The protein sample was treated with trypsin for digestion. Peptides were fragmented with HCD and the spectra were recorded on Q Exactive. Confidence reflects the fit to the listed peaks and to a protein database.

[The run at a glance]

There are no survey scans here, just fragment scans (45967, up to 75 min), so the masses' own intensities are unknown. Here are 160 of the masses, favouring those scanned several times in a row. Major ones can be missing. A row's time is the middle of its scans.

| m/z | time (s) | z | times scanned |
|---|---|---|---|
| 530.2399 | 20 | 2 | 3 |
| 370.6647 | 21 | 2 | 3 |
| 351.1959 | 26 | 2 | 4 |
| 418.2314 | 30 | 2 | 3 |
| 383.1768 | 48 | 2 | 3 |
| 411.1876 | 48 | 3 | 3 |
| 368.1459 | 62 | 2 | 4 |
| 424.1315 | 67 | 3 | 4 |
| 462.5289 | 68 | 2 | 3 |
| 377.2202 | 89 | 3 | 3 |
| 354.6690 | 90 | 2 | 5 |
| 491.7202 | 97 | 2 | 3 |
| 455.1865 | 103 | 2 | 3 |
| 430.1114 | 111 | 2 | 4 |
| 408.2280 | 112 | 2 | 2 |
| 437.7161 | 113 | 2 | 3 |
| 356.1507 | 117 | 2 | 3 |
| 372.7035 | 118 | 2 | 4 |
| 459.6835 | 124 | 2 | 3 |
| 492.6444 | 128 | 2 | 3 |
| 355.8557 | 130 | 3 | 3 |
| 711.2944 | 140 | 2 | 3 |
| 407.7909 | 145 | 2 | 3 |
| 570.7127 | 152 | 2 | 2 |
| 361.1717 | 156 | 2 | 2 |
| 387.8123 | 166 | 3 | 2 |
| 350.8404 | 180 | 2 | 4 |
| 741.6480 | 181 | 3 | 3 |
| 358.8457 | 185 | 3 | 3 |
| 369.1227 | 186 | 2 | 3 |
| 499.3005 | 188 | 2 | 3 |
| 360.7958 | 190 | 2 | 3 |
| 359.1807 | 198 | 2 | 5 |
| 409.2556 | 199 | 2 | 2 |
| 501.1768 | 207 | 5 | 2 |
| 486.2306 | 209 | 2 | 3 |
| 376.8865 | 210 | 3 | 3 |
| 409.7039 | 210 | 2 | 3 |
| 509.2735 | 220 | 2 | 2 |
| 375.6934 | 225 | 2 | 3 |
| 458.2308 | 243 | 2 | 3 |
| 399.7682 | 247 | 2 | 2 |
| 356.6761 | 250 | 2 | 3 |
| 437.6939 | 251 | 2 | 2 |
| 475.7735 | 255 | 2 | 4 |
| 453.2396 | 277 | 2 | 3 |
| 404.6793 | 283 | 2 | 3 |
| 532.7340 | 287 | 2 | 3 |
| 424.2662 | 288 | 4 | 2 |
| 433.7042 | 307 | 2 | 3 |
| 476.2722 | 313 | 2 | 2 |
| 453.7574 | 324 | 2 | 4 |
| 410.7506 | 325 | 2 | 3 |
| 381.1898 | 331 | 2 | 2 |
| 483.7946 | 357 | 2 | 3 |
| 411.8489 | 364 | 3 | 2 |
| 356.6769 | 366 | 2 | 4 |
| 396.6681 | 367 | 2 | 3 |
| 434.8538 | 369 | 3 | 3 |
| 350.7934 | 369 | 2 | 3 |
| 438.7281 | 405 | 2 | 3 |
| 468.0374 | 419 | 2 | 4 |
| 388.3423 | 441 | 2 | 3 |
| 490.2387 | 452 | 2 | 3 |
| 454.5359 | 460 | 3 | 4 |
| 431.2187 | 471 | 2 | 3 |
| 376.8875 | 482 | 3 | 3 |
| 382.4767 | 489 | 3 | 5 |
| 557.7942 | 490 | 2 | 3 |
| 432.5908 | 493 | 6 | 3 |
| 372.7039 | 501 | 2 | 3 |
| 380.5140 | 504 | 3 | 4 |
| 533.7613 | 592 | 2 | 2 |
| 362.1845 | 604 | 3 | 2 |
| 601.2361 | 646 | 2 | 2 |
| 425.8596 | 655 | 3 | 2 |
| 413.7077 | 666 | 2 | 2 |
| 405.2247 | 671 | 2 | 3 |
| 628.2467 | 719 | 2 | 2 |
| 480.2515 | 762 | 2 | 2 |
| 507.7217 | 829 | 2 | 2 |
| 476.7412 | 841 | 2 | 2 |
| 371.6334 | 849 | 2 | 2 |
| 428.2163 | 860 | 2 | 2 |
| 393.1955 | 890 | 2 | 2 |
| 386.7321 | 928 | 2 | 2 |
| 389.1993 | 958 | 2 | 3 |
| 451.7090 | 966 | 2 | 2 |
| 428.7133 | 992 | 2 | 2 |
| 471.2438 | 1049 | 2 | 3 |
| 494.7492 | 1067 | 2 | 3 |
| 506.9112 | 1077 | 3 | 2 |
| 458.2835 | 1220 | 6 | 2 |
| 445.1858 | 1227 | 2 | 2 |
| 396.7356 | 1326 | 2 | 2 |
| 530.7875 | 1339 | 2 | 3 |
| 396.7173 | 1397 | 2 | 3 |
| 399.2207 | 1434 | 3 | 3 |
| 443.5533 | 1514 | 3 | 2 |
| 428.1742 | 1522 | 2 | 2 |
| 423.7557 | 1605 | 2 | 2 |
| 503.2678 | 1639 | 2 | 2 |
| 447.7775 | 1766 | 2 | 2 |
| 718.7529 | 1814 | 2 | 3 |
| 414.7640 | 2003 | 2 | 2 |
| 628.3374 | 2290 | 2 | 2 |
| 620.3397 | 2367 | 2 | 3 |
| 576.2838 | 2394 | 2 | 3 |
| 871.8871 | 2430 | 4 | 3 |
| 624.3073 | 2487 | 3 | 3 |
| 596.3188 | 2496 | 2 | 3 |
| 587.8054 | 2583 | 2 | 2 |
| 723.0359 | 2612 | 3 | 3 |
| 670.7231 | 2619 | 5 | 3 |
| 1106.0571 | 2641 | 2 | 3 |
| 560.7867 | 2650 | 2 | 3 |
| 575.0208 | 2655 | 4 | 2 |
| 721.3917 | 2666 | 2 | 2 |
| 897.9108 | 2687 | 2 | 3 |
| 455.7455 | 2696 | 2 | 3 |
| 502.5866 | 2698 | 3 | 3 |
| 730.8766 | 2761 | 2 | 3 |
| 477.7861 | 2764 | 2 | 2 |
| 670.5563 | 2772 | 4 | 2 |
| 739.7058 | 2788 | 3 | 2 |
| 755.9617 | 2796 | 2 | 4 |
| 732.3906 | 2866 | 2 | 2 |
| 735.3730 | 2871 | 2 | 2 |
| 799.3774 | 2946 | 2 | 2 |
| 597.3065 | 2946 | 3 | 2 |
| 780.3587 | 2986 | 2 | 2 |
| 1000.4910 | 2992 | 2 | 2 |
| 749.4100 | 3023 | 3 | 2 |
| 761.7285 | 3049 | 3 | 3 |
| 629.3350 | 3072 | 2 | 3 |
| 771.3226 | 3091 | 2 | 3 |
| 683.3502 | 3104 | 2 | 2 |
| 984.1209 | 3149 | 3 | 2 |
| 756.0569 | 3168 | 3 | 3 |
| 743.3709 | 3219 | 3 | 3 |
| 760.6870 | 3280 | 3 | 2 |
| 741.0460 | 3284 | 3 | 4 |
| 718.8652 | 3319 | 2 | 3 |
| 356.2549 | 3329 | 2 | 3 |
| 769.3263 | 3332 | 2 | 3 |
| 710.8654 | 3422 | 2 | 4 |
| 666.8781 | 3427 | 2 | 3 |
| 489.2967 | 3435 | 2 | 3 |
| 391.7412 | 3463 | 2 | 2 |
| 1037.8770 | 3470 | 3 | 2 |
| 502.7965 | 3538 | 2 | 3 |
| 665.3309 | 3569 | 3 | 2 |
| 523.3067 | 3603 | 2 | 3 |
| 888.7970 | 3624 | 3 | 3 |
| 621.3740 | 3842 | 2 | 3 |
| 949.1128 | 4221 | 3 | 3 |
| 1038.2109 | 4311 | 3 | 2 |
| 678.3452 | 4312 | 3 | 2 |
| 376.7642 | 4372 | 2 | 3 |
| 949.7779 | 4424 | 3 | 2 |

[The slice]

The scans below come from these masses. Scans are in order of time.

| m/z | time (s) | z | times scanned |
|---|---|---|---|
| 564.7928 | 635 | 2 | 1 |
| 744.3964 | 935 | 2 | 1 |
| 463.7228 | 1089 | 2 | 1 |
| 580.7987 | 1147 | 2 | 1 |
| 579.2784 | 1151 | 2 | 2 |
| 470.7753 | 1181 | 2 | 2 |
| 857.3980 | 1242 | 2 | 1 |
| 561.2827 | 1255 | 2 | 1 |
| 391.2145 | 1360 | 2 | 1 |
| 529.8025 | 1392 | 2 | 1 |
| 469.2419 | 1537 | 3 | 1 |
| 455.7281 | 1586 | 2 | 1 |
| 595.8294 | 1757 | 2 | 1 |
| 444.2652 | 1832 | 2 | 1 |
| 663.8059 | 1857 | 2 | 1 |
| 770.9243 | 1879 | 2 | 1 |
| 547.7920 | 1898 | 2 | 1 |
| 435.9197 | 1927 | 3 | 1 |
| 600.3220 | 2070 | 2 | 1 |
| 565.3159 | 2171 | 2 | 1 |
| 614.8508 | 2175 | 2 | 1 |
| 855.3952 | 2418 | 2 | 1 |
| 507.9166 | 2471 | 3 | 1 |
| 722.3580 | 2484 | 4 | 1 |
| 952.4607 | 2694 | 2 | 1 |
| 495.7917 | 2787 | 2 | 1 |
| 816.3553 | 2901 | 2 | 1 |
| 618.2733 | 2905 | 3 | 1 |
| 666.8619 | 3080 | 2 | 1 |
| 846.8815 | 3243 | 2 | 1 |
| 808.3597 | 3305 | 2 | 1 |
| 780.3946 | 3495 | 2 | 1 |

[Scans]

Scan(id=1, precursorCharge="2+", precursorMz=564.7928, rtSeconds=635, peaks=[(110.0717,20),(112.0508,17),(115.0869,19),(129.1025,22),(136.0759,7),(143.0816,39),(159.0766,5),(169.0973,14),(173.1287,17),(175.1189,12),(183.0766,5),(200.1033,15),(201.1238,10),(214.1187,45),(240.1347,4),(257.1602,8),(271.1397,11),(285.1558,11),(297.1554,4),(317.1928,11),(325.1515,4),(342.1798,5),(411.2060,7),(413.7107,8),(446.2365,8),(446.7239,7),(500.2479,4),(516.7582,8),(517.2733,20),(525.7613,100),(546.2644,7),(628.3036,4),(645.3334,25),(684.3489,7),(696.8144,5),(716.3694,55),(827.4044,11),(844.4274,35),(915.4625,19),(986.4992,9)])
Fragment ions:
115.0869,a2
143.0816,b2
175.1189,y1
200.1033,int. AQ
214.1187,b3
257.1602,a4
271.1397,int. AAQ
285.1558,b4
317.1928,y3
342.1798,int. AAAQ
413.7107,y8-H2O 2+
446.2365,y4
500.2479,y5-NH3
517.2733,y5
628.3036,y6-NH3
645.3334,y6
716.3694,y7
827.4044,y8-NH3
844.4274,y8
915.4625,y9
986.4992,y10
Peptide candidates:
- AAAAQAQAEAAR (confidence 0.99)

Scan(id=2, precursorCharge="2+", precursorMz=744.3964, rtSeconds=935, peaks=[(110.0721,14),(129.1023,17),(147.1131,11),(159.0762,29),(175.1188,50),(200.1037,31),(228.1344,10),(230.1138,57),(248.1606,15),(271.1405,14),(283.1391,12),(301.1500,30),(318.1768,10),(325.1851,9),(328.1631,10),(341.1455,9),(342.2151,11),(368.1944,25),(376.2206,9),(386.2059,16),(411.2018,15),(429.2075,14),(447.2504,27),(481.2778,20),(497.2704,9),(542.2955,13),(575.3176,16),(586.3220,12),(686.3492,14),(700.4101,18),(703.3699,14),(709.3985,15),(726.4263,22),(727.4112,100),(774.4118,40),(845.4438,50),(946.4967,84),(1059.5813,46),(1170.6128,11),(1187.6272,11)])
Fragment ions:
129.1023,y1-H2O
147.1131,y1
159.0762,b2
200.1037,int. AQ
230.1138,b3
248.1606,y2
271.1405,int. AAQ
283.1391,b4-H2O
301.1500,b4
328.1631,int. AQQ
376.2206,y3
411.2018,b5-H2O
429.2075,b5
447.2504,y4
542.2955,b6
575.3176,y5
686.3492,y6-NH3
703.3699,y6
774.4118,y7
845.4438,y8
946.4967,y9
1059.5813,y10
1170.6128,y11-NH3
1187.6272,y11
Peptide candidates:
- TGAAQLTAAQQAQTK (confidence 0.99)

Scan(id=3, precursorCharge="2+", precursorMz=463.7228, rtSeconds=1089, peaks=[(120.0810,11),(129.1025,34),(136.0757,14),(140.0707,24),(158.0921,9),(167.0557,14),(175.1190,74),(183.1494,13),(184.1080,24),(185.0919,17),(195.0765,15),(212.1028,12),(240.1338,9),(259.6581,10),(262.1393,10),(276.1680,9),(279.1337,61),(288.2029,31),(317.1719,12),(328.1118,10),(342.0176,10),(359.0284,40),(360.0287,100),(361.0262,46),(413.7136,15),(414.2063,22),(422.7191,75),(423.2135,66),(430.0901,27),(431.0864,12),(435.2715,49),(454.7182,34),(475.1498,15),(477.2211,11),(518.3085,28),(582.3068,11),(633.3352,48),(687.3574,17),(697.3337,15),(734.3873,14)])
Fragment ions:
120.0810,immonium F
158.0921,y1-NH3
175.1190,y1
212.1028,b2-H2O
288.2029,y2
328.1118,b3-NH3
435.2715,y3
454.7182,prec-H2O 2+
475.1498,b4-NH3
518.3085,y4-CH4SO
582.3068,y4
633.3352,y5-CH4SO
697.3337,y5
734.3873,y6-CH4SO
Peptide candidates:
- QTDM(+15.99)FIR (confidence 0.99)

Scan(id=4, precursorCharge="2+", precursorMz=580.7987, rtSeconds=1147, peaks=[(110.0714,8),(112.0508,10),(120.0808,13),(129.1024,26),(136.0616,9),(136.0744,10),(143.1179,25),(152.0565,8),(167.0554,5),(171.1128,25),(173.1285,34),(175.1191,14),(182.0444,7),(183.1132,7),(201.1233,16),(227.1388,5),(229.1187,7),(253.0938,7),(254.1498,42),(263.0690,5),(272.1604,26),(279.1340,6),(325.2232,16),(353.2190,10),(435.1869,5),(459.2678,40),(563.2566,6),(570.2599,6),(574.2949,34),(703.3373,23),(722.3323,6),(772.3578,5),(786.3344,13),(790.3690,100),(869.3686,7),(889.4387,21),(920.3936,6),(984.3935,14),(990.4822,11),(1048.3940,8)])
Fragment ions:
143.1179,a2
171.1128,b2
173.1285,int. TV-CO
175.1191,y1
183.1132,int. TV-H2O
201.1233,int. TV
254.1498,b3-H2O
272.1604,b3
279.1340,y5-NH3 2+
353.2190,b4-H2O
459.2678,y4
574.2949,y5
703.3373,y6
772.3578,y7-H2O
790.3690,y7
889.4387,y8
990.4822,y9
Peptide candidates:
- GLTVSEN(+0.98)GQVR (confidence 0.99)

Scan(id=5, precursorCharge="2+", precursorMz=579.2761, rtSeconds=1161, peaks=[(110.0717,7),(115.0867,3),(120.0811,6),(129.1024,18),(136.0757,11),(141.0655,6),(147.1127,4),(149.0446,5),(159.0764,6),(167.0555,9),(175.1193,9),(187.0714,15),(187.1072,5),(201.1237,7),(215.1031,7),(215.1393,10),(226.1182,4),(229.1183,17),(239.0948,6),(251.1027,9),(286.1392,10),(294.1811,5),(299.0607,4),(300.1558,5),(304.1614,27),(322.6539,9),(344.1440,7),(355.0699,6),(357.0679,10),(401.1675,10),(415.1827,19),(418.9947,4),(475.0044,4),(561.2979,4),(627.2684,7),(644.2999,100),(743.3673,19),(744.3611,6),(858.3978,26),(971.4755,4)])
Fragment ions:
159.0764,a2
175.1193,y1
187.0714,b2
187.1072,int. DV-CO
201.1237,int. DI-CO
215.1031,int. DV
226.1182,int. PQ
229.1183,int. DI
300.1558,b3
304.1614,y2
322.6539,y5 2+
344.1440,int. DID
415.1827,b4
627.2684,y5-NH3
644.2999,y5
743.3673,y6
858.3978,y7
971.4755,y8
Peptide candidates:
- ADIDVPQDER (confidence 0.99)

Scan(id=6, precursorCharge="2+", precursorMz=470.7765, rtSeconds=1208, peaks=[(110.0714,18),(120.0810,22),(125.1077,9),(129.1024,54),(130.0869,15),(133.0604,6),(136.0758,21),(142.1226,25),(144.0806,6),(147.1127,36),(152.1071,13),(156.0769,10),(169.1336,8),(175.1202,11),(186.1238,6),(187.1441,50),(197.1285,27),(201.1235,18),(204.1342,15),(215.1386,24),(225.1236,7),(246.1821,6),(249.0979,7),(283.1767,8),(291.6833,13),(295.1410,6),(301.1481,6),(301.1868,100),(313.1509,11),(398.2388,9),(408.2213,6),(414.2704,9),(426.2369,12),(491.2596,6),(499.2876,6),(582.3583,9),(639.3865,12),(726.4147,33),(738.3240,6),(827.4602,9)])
Fragment ions:
129.1024,y1-H2O
130.0869,y1-NH3
147.1127,y1
186.1238,y2-H2O
187.1441,a2
197.1285,b2-H2O
204.1342,y2
215.1386,b2
283.1767,y3-H2O
291.6833,y6 2+
301.1868,y3
313.1509,int. SGPA
414.2704,y4
582.3583,y6
639.3865,y7
726.4147,y8
827.4602,y9
Peptide candidates:
- LTSGPALPGK (confidence 0.99)

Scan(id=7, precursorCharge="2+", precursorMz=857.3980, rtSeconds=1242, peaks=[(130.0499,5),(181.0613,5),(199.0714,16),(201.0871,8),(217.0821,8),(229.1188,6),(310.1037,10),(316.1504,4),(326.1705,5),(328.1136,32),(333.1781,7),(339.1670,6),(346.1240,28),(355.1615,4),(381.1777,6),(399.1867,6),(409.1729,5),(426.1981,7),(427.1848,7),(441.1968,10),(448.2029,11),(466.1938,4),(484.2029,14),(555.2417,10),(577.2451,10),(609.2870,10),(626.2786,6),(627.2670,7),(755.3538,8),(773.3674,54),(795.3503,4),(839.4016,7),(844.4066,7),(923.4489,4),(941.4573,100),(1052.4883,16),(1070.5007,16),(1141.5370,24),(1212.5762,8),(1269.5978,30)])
Fragment ions:
199.0714,b2-H2O
201.0871,int. AE
217.0821,b2
229.1188,int. EV
316.1504,y3-NH3
326.1705,int. PVE
328.1136,b3-H2O
333.1781,y3
346.1240,b3
427.1848,b4-H2O
441.1968,int. PVED
448.2029,y4
484.2029,b5-H2O
555.2417,b6-H2O
577.2451,y5
609.2870,int. PAPVED
626.2786,b7-H2O
755.3538,y7-H2O
773.3674,y7
844.4066,y8
923.4489,y9-H2O
941.4573,y9
1052.4883,y10-H2O
1070.5007,y10
1141.5370,y11
1212.5762,y12
1269.5978,y13
Peptide candidates:
- ESEVGAAEPAPVEDGEK (confidence 0.99)

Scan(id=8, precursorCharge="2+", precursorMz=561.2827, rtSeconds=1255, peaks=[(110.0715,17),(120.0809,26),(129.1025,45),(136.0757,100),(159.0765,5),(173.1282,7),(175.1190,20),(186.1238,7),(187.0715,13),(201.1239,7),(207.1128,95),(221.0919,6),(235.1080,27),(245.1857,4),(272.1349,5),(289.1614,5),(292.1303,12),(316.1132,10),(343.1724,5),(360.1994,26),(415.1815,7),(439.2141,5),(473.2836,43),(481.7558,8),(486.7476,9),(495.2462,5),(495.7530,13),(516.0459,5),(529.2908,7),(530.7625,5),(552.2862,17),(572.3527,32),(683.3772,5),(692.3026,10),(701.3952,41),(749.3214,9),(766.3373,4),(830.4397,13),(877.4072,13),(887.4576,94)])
Fragment ions:
136.0757,immonium Y
159.0765,int. GE-CO
175.1190,y1
187.0715,int. GE
207.1128,a2
221.0919,int. YG
235.1080,b2
272.1349,y2-NH3
289.1614,y2
292.1303,b3
316.1132,int. GEE
343.1724,y3-NH3
360.1994,y3
415.1815,int. GEEV
473.2836,y4
572.3527,y5
701.3952,y6
830.4397,y7
887.4576,y8
Peptide candidates:
- AYGEEVIANR (confidence 0.99)

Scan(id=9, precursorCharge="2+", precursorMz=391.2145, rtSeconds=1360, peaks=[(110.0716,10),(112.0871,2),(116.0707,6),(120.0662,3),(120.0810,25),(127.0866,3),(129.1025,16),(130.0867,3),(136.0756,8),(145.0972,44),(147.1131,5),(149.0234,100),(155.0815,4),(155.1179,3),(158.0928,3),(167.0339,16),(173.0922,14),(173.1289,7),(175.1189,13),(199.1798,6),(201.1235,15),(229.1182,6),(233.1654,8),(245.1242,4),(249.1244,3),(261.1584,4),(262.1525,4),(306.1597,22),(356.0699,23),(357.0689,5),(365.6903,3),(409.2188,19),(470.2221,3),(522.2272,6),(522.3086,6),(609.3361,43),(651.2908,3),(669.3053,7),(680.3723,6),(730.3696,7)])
Fragment ions:
112.0871,immonium R-NH3
120.0810,immonium F
145.0972,a2
155.0815,b2-H2O
158.0928,y1-NH3
173.0922,b2
175.1189,y1
245.1242,y2-NH3
262.1525,y2
409.2188,y3
522.3086,y4
609.3361,y5
680.3723,y6
Peptide candidates:
- TASLFSR (confidence 0.99)

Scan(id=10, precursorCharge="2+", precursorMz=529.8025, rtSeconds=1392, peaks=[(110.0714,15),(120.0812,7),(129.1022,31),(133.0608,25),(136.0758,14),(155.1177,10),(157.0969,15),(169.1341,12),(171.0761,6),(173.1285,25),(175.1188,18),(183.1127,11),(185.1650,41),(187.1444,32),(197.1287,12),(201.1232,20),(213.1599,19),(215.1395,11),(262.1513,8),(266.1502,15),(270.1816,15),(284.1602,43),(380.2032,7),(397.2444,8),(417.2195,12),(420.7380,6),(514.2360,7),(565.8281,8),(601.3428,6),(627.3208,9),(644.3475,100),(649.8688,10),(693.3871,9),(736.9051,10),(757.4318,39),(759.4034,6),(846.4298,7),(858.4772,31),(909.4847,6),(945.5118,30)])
Fragment ions:
173.1285,a2
175.1188,y1
183.1127,b2-H2O
187.1444,int. TL-CO
197.1287,int. TL-H2O
201.1232,b2
215.1395,int. TL
284.1602,b3-H2O
397.2444,b4-H2O
417.2195,y3
420.7380,y7-H2O 2+
514.2360,y4-NH3
627.3208,y5-NH3
644.3475,y5
757.4318,y6
858.4772,y7
945.5118,y8
Peptide candidates:
- LSTLLNNQR (confidence 0.99)

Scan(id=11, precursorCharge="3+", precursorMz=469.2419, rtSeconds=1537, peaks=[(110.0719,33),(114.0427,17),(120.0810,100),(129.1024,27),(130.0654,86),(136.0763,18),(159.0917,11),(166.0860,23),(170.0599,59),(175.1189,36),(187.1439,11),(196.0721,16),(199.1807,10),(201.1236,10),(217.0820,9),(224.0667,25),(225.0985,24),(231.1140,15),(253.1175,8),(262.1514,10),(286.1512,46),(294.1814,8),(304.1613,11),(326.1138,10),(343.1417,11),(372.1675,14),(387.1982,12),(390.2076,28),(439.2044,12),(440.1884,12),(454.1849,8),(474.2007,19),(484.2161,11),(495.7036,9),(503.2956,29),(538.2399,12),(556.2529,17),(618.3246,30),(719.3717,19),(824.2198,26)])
Fragment ions:
110.0719,immonium H
120.0810,immonium F
175.1189,y1
225.0985,b2
262.1514,y2
372.1675,b3
390.2076,y3
503.2956,y4
556.2529,b5-H2O
618.3246,y5
719.3717,y6
Peptide candidates:
- SHFTTLTDIQSR (confidence 0.99)

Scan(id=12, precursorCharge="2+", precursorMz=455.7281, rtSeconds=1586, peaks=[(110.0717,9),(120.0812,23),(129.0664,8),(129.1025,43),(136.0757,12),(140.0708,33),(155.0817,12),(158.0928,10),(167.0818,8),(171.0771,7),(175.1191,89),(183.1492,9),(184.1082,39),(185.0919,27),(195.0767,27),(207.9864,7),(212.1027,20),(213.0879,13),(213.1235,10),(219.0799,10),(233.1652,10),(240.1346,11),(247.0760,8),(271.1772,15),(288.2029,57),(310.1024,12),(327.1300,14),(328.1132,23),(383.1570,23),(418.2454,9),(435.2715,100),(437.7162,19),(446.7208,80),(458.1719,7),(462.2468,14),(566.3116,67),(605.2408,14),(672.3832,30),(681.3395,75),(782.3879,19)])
Compared with scan 3, this peptide measures about 15.99 Da lighter. Shared peaks include that scan's y1, y2 and y3. Shifted by that mass: scan 3's y4 to 566.3116, y5 to 681.3395.
Fragment ions:
120.0812,immonium F
158.0928,y1-NH3
175.1191,y1
212.1027,b2-H2O
213.0879,b2-NH3
219.0799,int. DM-CO
247.0760,int. DM
271.1772,y2-NH3
288.2029,y2
327.1300,b3-H2O
328.1132,b3-NH3
418.2454,y3-NH3
435.2715,y3
446.7208,prec-H2O 2+
458.1719,b4-H2O
566.3116,y4
605.2408,b5-H2O
681.3395,y5
782.3879,y6
Peptide candidates:
- QTDMFIR (confidence 0.99)

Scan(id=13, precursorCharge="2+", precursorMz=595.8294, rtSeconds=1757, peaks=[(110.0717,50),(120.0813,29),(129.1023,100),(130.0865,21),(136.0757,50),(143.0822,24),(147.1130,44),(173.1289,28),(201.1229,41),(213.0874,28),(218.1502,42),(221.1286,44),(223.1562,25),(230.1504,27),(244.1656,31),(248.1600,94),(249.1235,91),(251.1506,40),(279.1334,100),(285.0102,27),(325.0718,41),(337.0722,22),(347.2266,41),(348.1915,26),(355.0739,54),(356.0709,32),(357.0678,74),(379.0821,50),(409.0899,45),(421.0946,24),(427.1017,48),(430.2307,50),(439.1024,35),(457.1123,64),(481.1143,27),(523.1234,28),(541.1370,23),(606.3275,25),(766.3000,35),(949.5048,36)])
Fragment ions:
129.1023,y1-H2O
130.0865,y1-NH3
136.0757,immonium Y
143.0822,b2
147.1130,y1
244.1656,y2
606.3275,y5
949.5048,y8
Peptide candidates:
- AAVTELAQYPK (confidence 0.90)

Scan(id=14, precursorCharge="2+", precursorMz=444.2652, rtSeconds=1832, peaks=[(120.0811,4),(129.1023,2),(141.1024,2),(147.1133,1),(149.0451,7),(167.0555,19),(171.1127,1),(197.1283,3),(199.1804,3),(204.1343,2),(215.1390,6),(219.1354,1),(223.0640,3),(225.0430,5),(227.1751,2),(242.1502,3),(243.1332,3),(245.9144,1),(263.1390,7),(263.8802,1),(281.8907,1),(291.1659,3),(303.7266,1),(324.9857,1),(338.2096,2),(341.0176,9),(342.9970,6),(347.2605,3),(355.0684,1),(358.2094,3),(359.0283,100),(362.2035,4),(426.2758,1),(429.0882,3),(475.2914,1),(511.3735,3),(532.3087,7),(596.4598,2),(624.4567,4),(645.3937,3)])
Fragment ions:
129.1023,y1-H2O
147.1133,y1
204.1343,y2
215.1390,a2
243.1332,b2
291.1659,y3
338.2096,b3-H2O
362.2035,y4
475.2914,y5
532.3087,y6
645.3937,y7
Peptide candidates:
- ELLGIASGK (confidence 0.90)

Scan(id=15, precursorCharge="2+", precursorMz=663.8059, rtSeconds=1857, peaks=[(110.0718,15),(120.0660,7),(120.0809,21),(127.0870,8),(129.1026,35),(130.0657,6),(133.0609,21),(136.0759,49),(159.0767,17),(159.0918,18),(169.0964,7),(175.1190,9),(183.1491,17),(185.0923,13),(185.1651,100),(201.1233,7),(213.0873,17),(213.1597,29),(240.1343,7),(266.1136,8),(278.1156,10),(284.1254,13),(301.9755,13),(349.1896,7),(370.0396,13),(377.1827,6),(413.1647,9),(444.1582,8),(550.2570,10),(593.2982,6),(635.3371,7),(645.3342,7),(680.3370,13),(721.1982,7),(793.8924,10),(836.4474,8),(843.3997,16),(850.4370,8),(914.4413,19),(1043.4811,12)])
Fragment ions:
120.0809,immonium F
136.0759,immonium Y
175.1190,y1
185.0923,a2
213.0873,b2
266.1136,b3-H2O
284.1254,b3
413.1647,b4
680.3370,y6
843.3997,y7
914.4413,y8
1043.4811,y9
Peptide candidates:
- DPAEAYSAAEFR (confidence 0.99)

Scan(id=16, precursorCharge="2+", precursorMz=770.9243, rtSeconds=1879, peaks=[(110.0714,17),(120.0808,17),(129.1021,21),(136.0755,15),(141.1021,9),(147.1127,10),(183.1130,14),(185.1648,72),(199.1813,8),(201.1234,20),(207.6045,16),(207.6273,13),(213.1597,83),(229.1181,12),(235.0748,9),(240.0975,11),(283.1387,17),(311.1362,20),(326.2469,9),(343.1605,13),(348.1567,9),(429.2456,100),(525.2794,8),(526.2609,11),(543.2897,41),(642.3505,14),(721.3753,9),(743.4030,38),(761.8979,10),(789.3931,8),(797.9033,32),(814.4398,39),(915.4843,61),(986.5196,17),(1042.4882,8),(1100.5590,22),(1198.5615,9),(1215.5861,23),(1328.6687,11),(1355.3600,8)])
Fragment ions:
129.1021,y1-H2O
147.1127,y1
183.1130,int. TV-H2O
185.1648,a2
201.1234,int. TV
213.1597,b2
229.1181,int. LD
283.1387,int. PGQ
326.2469,b3
343.1605,int. LDN
429.2456,y4
526.2609,y5-NH3
543.2897,y5
642.3505,y6
721.3753,y14 2+
743.4030,y7
814.4398,y8
915.4843,y9
986.5196,y10
1100.5590,y11
1198.5615,y12-NH3
1215.5861,y12
1328.6687,y13
Peptide candidates:
- VLLDNATATVNPGQK (confidence 0.99)

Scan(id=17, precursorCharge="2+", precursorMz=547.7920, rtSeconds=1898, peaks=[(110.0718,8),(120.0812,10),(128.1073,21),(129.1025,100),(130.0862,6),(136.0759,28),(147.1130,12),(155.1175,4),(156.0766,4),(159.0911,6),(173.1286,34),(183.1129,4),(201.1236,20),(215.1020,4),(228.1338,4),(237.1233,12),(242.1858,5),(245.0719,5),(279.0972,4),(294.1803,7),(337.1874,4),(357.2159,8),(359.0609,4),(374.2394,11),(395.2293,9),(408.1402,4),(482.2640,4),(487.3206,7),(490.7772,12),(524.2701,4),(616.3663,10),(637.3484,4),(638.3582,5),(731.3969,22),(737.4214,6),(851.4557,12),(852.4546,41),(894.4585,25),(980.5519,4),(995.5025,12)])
Fragment ions:
129.1025,y1-H2O
130.0862,y1-NH3
136.0759,immonium Y
147.1130,y1
173.1286,a2
183.1129,b2-H2O
201.1236,b2
242.1858,y2-H2O
357.2159,y3-NH3
374.2394,y3
408.1402,int. YDE
487.3206,y4
616.3663,y5
731.3969,y6
894.4585,y7
995.5025,y8
Peptide candidates:
- VTYDELNLK (confidence 0.99)

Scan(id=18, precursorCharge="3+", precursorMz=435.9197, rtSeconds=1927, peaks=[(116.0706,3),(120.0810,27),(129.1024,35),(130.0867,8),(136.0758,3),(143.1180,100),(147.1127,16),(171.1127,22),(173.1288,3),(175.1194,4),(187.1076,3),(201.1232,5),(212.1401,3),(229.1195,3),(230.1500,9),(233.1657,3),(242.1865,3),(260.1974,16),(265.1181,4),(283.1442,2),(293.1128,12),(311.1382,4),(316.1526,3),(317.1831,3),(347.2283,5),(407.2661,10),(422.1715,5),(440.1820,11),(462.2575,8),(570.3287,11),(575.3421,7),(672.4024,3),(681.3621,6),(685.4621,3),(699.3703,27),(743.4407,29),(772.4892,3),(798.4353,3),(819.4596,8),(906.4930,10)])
Fragment ions:
120.0810,immonium F
129.1024,y1-H2O
130.0867,y1-NH3
143.1180,a2
147.1127,y1
171.1127,b2
173.1288,int. VT-CO
201.1232,int. VT
212.1401,int. TK-H2O
229.1195,int. LD
230.1500,int. TK
242.1865,y2-H2O
260.1974,y2
316.1526,int. LDS
317.1831,int. TKS
347.2283,y3
462.2575,y4
575.3421,y5
819.4596,y7
906.4930,y8
Peptide candidates:
- AVTKSPFLDSLK (confidence 0.99)

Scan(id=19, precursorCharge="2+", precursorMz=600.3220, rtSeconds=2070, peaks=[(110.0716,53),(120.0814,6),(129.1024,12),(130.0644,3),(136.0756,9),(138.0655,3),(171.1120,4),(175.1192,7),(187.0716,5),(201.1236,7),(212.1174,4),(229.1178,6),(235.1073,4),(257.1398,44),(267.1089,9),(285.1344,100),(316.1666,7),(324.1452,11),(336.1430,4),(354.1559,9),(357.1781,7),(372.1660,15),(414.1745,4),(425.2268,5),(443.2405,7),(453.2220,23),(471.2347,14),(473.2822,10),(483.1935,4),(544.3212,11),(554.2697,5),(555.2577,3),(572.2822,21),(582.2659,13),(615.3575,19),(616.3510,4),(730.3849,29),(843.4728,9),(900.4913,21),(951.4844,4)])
Fragment ions:
175.1192,y1
187.0716,b2
357.1781,b4
473.2822,y4
544.3212,y5
615.3575,y6
730.3849,y7
843.4728,y8
900.4913,y9
Peptide candidates:
- ADLGLDAAGIQR (confidence 0.99)

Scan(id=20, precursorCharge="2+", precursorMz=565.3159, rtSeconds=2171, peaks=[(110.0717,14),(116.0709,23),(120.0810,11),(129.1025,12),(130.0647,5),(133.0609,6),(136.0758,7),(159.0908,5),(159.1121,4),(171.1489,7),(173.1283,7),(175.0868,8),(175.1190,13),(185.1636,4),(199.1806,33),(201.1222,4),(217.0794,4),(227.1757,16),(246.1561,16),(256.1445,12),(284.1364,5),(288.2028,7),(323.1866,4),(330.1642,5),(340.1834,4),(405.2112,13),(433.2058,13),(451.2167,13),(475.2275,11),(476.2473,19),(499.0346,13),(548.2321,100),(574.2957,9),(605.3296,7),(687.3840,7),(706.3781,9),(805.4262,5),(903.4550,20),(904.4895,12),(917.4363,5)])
Fragment ions:
175.1190,y1
199.1806,a2
227.1757,b2
246.1561,y2
330.1642,int. LSE
475.2275,y5
574.2957,y6
687.3840,y7
903.4550,y9
Peptide candidates:
- LLSELVGGDAR (confidence 0.99)

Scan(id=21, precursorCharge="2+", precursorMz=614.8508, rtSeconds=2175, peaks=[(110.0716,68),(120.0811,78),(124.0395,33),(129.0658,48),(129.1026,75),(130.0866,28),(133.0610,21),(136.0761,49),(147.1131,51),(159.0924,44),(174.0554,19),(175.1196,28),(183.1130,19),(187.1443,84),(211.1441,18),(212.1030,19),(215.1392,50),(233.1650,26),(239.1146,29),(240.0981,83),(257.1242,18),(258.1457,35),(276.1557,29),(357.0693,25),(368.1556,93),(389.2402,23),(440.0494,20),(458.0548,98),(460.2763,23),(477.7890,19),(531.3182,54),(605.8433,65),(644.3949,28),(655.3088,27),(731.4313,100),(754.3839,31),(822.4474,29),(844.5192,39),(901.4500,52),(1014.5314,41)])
Fragment ions:
129.1026,y1-H2O
130.0866,y1-NH3
147.1131,y1
239.1146,b2-H2O
240.0981,b2-NH3
257.1242,b2
258.1457,y2-H2O
276.1557,y2
368.1556,b3-NH3
389.2402,y3
460.2763,y4
477.7890,y9-H2O 2+
531.3182,y5
605.8433,prec-H2O 2+
644.3949,y6
731.4313,y7
822.4474,b8-H2O
844.5192,y8
Peptide candidates:
- QQQLSIAALEK (confidence 0.99)

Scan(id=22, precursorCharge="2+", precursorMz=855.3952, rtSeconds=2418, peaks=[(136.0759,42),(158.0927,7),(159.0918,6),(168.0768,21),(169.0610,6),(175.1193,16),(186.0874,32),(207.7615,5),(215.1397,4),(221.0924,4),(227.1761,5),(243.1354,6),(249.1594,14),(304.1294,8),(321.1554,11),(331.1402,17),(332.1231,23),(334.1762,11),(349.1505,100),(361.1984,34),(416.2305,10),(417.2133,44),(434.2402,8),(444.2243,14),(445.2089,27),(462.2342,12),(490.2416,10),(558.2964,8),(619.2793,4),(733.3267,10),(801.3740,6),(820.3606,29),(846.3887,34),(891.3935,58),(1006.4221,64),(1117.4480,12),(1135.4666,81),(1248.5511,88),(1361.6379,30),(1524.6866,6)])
Fragment ions:
136.0759,immonium Y
158.0927,a2
159.0918,immonium W
168.0768,b2-H2O
169.0610,b2-NH3
175.1193,y1
186.0874,b2
215.1397,int. LE-CO
221.0924,int. GY
227.1761,int. IL
243.1354,int. LE
321.1554,a3
331.1402,b3-H2O
332.1231,b3-NH3
334.1762,int. GYI
349.1505,b3
361.1984,y2
434.2402,a4
444.2243,b4-H2O
445.2089,b4-NH3
462.2342,b4
490.2416,y3
558.2964,b5-NH3
619.2793,y4
733.3267,y5
801.3740,b7-H2O
820.3606,y6
846.3887,prec-H2O 2+
891.3935,y7
1006.4221,y8
1117.4480,y9-H2O
1135.4666,y9
1248.5511,y10
1361.6379,y11
1524.6866,y12
Peptide candidates:
- QGYILEDASNEEWR (confidence 0.99)

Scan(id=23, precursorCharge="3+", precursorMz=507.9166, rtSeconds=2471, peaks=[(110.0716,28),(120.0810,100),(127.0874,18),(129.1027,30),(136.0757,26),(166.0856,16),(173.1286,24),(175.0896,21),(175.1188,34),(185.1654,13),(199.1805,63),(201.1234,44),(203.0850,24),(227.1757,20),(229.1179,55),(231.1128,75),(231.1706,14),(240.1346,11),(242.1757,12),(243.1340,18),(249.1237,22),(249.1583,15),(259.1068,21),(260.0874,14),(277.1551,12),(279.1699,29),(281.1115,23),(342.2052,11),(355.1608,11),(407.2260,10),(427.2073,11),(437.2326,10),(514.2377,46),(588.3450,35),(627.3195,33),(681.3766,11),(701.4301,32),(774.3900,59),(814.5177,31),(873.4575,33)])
Fragment ions:
110.0716,immonium H
120.0810,immonium F
175.1188,y1
249.1237,a2
259.1068,b2-H2O
260.0874,int. DGS
427.2073,y3
437.2326,y7 2+
514.2377,y4
627.3195,y5
774.3900,y6
873.4575,y7
Peptide candidates:
- EFDGSIVFISHDR (confidence 0.99)

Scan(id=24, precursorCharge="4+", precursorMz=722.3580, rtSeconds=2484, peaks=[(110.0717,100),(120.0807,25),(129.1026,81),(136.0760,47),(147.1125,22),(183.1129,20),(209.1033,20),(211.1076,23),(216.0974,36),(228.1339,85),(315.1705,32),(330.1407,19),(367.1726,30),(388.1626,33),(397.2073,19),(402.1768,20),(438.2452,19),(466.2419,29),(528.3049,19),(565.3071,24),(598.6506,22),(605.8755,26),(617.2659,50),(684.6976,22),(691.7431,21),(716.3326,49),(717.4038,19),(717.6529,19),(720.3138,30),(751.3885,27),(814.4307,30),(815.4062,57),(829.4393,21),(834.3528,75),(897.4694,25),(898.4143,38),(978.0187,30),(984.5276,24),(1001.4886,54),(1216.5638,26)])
Fragment ions:
110.0717,immonium H
129.1026,y1-H2O
136.0760,immonium Y
147.1125,y1
397.2073,y3
684.6976,y19 3+
720.3138,b7
815.4062,b16-NH3 2+
834.3528,b8
898.4143,y8
978.0187,y18 2+
Peptide candidates:
- YAHAGGYNPPIVVIHGNQVSDLADSYK isolated at M+1 (confidence 0.25)
- YAHAGGYNPPIVVIHGN(+0.98)QVSDLADSYK (confidence 0.25)
- YAHAGGYNPPIVVIHGNQ(+0.98)VSDLADSYK (confidence 0.05)

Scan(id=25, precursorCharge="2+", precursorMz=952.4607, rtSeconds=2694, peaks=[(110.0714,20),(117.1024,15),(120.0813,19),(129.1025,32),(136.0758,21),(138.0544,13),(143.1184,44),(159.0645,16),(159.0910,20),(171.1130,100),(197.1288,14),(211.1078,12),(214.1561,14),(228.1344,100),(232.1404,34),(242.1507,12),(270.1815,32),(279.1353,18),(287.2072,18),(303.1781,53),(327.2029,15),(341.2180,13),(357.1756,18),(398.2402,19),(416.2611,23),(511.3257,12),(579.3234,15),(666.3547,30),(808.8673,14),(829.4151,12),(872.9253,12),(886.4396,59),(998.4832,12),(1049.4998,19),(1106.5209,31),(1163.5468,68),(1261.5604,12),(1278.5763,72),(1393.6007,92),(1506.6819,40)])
Fragment ions:
136.0758,immonium Y
143.1184,a2
171.1130,b2
214.1561,int. QL-CO
228.1344,int. VQ
232.1404,y2
242.1507,int. QL
270.1815,b3
303.1781,y3
327.2029,int. VVQ
341.2180,int. VQL
357.1756,int. QLD
398.2402,b4
416.2611,y4
511.3257,b5
579.3234,y5
666.3547,y6
808.8673,y15-H2O 2+
829.4151,y7
886.4396,y8
1049.4998,y9
1106.5209,y10
1163.5468,y11
1261.5604,y12-NH3
1278.5763,y12
1393.6007,y13
1506.6819,y14
Peptide candidates:
- AVVQLDN(+0.98)GGYGYSYIAGR (confidence 0.99)

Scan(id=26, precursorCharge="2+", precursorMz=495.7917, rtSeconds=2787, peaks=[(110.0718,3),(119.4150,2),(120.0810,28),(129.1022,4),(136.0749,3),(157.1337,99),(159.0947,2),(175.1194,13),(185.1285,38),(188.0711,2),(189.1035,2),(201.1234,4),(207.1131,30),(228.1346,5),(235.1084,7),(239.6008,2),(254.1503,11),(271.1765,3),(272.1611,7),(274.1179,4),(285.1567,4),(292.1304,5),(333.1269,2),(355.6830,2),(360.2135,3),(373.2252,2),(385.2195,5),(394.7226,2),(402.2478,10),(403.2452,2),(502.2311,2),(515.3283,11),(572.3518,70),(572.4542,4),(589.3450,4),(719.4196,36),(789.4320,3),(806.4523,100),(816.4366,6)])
Fragment ions:
120.0810,immonium F
157.1337,a2
175.1194,y1
185.1285,b2
201.1234,int. LS
207.1131,int. SF-CO
228.1346,int. IN
235.1084,int. SF
254.1503,b3-H2O
271.1765,y2-NH3
272.1611,b3
274.1179,int. SFG-H2O
285.1567,int. GIN
292.1304,int. SFG
360.2135,y6 2+
385.2195,y3-NH3
394.7226,y7-H2O 2+
402.2478,y3
515.3283,y4
572.3518,y5
719.4196,y6
789.4320,y7-NH3
806.4523,y7
Peptide candidates:
- ALSFGINLR (confidence 0.99)

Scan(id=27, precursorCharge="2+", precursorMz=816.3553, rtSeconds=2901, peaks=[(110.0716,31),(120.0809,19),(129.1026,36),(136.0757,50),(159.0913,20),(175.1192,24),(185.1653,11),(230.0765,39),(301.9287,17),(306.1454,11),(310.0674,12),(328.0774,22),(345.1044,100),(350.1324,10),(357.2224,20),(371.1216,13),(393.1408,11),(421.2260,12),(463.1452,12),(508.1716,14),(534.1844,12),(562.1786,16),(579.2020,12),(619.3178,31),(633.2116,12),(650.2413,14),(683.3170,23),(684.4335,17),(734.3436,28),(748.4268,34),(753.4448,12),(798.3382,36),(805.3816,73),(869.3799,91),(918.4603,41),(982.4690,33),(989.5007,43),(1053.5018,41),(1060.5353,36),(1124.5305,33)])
Fragment ions:
120.0809,immonium F
136.0757,immonium Y
175.1192,y1
230.0765,b2
306.1454,int. YAA
328.0774,b3-NH3
345.1044,b3
350.1324,int. DYA
357.2224,y3-CH4SO
393.1408,int. NDY
421.2260,y3
508.1716,b4
562.1786,b5-NH3
579.2020,b5
619.3178,y5-CH4SO
633.2116,b6-NH3
650.2413,b6
683.3170,y5
734.3436,y6-CH4SO
798.3382,y6
805.3816,y7-CH4SO
869.3799,y7
918.4603,y8-CH4SO
982.4690,y8
989.5007,y9-CH4SO
1053.5018,y9
1060.5353,y10-CH4SO
1124.5305,y10
Peptide candidates:
- DNDYAAIADFDM(+15.99)VR (confidence 0.99)

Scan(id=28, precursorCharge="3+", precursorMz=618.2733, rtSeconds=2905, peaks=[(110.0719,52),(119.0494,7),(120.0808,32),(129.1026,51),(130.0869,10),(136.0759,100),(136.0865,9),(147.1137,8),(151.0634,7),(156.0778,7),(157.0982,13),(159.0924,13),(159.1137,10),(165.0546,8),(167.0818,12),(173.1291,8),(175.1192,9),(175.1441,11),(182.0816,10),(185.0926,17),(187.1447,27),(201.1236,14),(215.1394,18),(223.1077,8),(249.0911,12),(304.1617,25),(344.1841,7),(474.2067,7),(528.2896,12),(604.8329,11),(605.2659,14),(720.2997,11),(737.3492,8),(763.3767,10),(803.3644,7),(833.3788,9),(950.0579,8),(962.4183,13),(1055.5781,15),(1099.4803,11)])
Fragment ions:
110.0719,immonium H
120.0808,immonium F
159.0924,immonium W
175.1192,y1
185.0926,b2-CH4SO
249.0911,b2
304.1617,y2
605.2659,y4
720.2997,y5
737.3492,y11 2+
833.3788,y6
962.4183,y7
1099.4803,y8
Peptide candidates:
- TM(+15.99)MFNIHELDWDER (confidence 0.95)

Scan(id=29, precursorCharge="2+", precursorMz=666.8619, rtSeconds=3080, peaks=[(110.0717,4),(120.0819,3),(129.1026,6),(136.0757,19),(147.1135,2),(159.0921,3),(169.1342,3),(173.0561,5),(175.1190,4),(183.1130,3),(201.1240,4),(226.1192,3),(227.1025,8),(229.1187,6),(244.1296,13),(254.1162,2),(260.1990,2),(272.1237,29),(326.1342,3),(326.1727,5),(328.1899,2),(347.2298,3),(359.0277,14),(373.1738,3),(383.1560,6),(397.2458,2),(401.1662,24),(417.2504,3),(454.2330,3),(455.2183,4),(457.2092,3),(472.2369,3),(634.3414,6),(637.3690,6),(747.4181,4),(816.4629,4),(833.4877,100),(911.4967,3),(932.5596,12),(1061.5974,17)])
Fragment ions:
136.0757,immonium Y
173.0561,b2
175.1190,y1
183.1130,int. SL-H2O
201.1240,int. SL
229.1187,int. VE
244.1296,a3
254.1162,b3-H2O
272.1237,b3
326.1727,int. EVP
373.1738,a4
383.1560,b4-H2O
397.2458,int. PVSL
401.1662,b4
417.2504,y7 2+
637.3690,y5
816.4629,y7-NH3
833.4877,y7
932.5596,y8
1061.5974,y9
Peptide candidates:
- DGVEVPVSLVYR (confidence 0.99)

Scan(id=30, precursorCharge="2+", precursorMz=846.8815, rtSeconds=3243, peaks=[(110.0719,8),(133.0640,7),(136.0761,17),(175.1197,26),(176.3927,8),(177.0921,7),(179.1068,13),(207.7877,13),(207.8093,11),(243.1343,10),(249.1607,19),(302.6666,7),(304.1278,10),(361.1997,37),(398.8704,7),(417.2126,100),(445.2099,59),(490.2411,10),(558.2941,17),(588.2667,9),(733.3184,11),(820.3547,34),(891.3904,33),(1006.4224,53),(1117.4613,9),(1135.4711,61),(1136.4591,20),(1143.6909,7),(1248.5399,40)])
Relative to scan 22, the neutral mass is about 17.03 Da lighter. The peaks in common include that scan's y2, y3, y5, y6, y7, y8, y9 and y10. Shifted by that mass: that scan's b4 to 445.2099.
Fragment ions:
136.0761,immonium Y
175.1197,y1
243.1343,int. LE
304.1278,a3
361.1997,y2
417.2126,a4
445.2099,b4
490.2411,y3
558.2941,b5
733.3184,y5
820.3547,y6
891.3904,y7
1006.4224,y8
1117.4613,y9-H2O
1135.4711,y9
1248.5399,y10
Peptide candidates:
- (-17.03)-QGYILEDASNEEWR (confidence 0.99)

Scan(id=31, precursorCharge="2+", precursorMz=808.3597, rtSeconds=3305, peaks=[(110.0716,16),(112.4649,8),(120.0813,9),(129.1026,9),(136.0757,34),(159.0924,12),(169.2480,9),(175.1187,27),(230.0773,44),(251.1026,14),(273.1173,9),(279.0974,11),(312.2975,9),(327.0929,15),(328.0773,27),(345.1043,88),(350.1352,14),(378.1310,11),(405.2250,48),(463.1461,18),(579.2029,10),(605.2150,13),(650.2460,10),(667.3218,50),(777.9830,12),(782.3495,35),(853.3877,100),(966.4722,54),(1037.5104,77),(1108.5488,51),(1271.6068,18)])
Compared with scan 27, this peptide measures about 15.99 Da lighter. Shared peaks include scan 27's b2, b3, b5, b6 and y1. Shifted by that mass: scan 27's y3 to 405.2250, y5 to 667.3218, y6 to 782.3495, y7 to 853.3877, y8 to 966.4722.
Fragment ions:
120.0813,immonium F
136.0757,immonium Y
175.1187,y1
230.0773,b2
251.1026,int. DY-CO
279.0974,int. DY
327.0929,b3-H2O
328.0773,b3-NH3
345.1043,b3
350.1352,int. DYA
378.1310,int. DFD
405.2250,y3
579.2029,b5
650.2460,b6
667.3218,y5
782.3495,y6
853.3877,y7
966.4722,y8
1037.5104,y9
1108.5488,y10
1271.6068,y11
Peptide candidates:
- DNDYAAIADFDMVR (confidence 0.99)

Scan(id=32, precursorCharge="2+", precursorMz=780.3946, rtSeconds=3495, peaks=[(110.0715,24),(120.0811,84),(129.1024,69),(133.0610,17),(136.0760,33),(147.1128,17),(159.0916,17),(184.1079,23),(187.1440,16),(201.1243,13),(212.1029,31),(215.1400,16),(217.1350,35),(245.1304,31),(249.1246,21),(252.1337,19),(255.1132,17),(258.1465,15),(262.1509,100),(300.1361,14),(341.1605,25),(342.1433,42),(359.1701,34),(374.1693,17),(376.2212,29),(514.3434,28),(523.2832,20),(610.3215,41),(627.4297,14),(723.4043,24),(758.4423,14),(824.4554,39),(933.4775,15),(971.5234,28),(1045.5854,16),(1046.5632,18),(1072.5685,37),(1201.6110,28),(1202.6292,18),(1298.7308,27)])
Fragment ions:
120.0811,immonium F
129.1024,y1-H2O
147.1128,y1
184.1079,a2
187.1440,int. TL-CO
201.1243,int. LS
212.1029,b2
215.1400,int. TL
217.1350,int. PF-CO
245.1304,int. PF
249.1246,int. TF
258.1465,y2-NH3
341.1605,b3-H2O
342.1433,b3-NH3
359.1701,b3
374.1693,int. PFE
376.2212,y3
523.2832,y4
610.3215,y5
723.4043,y6
824.4554,y7
971.5234,y8
1072.5685,y9
1201.6110,y10
Peptide candidates:
- NPFETFTLSFTQK (confidence 0.99)

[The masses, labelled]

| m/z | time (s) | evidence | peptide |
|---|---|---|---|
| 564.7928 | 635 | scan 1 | AAAAQAQAEAAR |
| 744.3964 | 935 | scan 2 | TGAAQLTAAQQAQTK |
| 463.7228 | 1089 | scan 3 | QTDM(+15.99)FIR |
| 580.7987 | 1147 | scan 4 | GLTVSEN(+0.98)GQVR |
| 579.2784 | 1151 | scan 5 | ADIDVPQDER |
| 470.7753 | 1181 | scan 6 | LTSGPALPGK |
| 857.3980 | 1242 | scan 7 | ESEVGAAEPAPVEDGEK |
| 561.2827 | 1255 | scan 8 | AYGEEVIANR |
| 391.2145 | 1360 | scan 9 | TASLFSR |
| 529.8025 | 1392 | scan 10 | LSTLLNNQR |
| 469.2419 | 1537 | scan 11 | SHFTTLTDIQSR |
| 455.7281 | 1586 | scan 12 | QTDMFIR |
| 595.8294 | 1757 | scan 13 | AAVTELAQYPK |
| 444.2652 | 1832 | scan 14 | ELLGIASGK |
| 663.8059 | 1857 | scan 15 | DPAEAYSAAEFR |
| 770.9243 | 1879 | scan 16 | VLLDNATATVNPGQK |
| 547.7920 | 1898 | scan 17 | VTYDELNLK |
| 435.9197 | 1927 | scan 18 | AVTKSPFLDSLK |
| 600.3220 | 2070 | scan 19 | ADLGLDAAGIQR |
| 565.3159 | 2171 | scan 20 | LLSELVGGDAR |
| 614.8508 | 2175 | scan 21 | QQQLSIAALEK |
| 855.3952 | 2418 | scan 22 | QGYILEDASNEEWR |
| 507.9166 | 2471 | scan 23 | EFDGSIVFISHDR |
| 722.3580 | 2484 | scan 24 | YAHAGGYNPPIVVIHGNQVSDLADSYK isolated at M+1 (only a guess) |
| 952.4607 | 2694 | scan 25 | AVVQLDN(+0.98)GGYGYSYIAGR |
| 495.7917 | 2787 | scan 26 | ALSFGINLR |
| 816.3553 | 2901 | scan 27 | DNDYAAIADFDM(+15.99)VR |
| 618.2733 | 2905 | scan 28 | TM(+15.99)MFNIHELDWDER |
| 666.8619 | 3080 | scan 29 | DGVEVPVSLVYR |
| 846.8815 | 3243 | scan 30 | (-17.03)-QGYILEDASNEEWR |
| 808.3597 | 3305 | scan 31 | DNDYAAIADFDMVR |
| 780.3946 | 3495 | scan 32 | NPFETFTLSFTQK |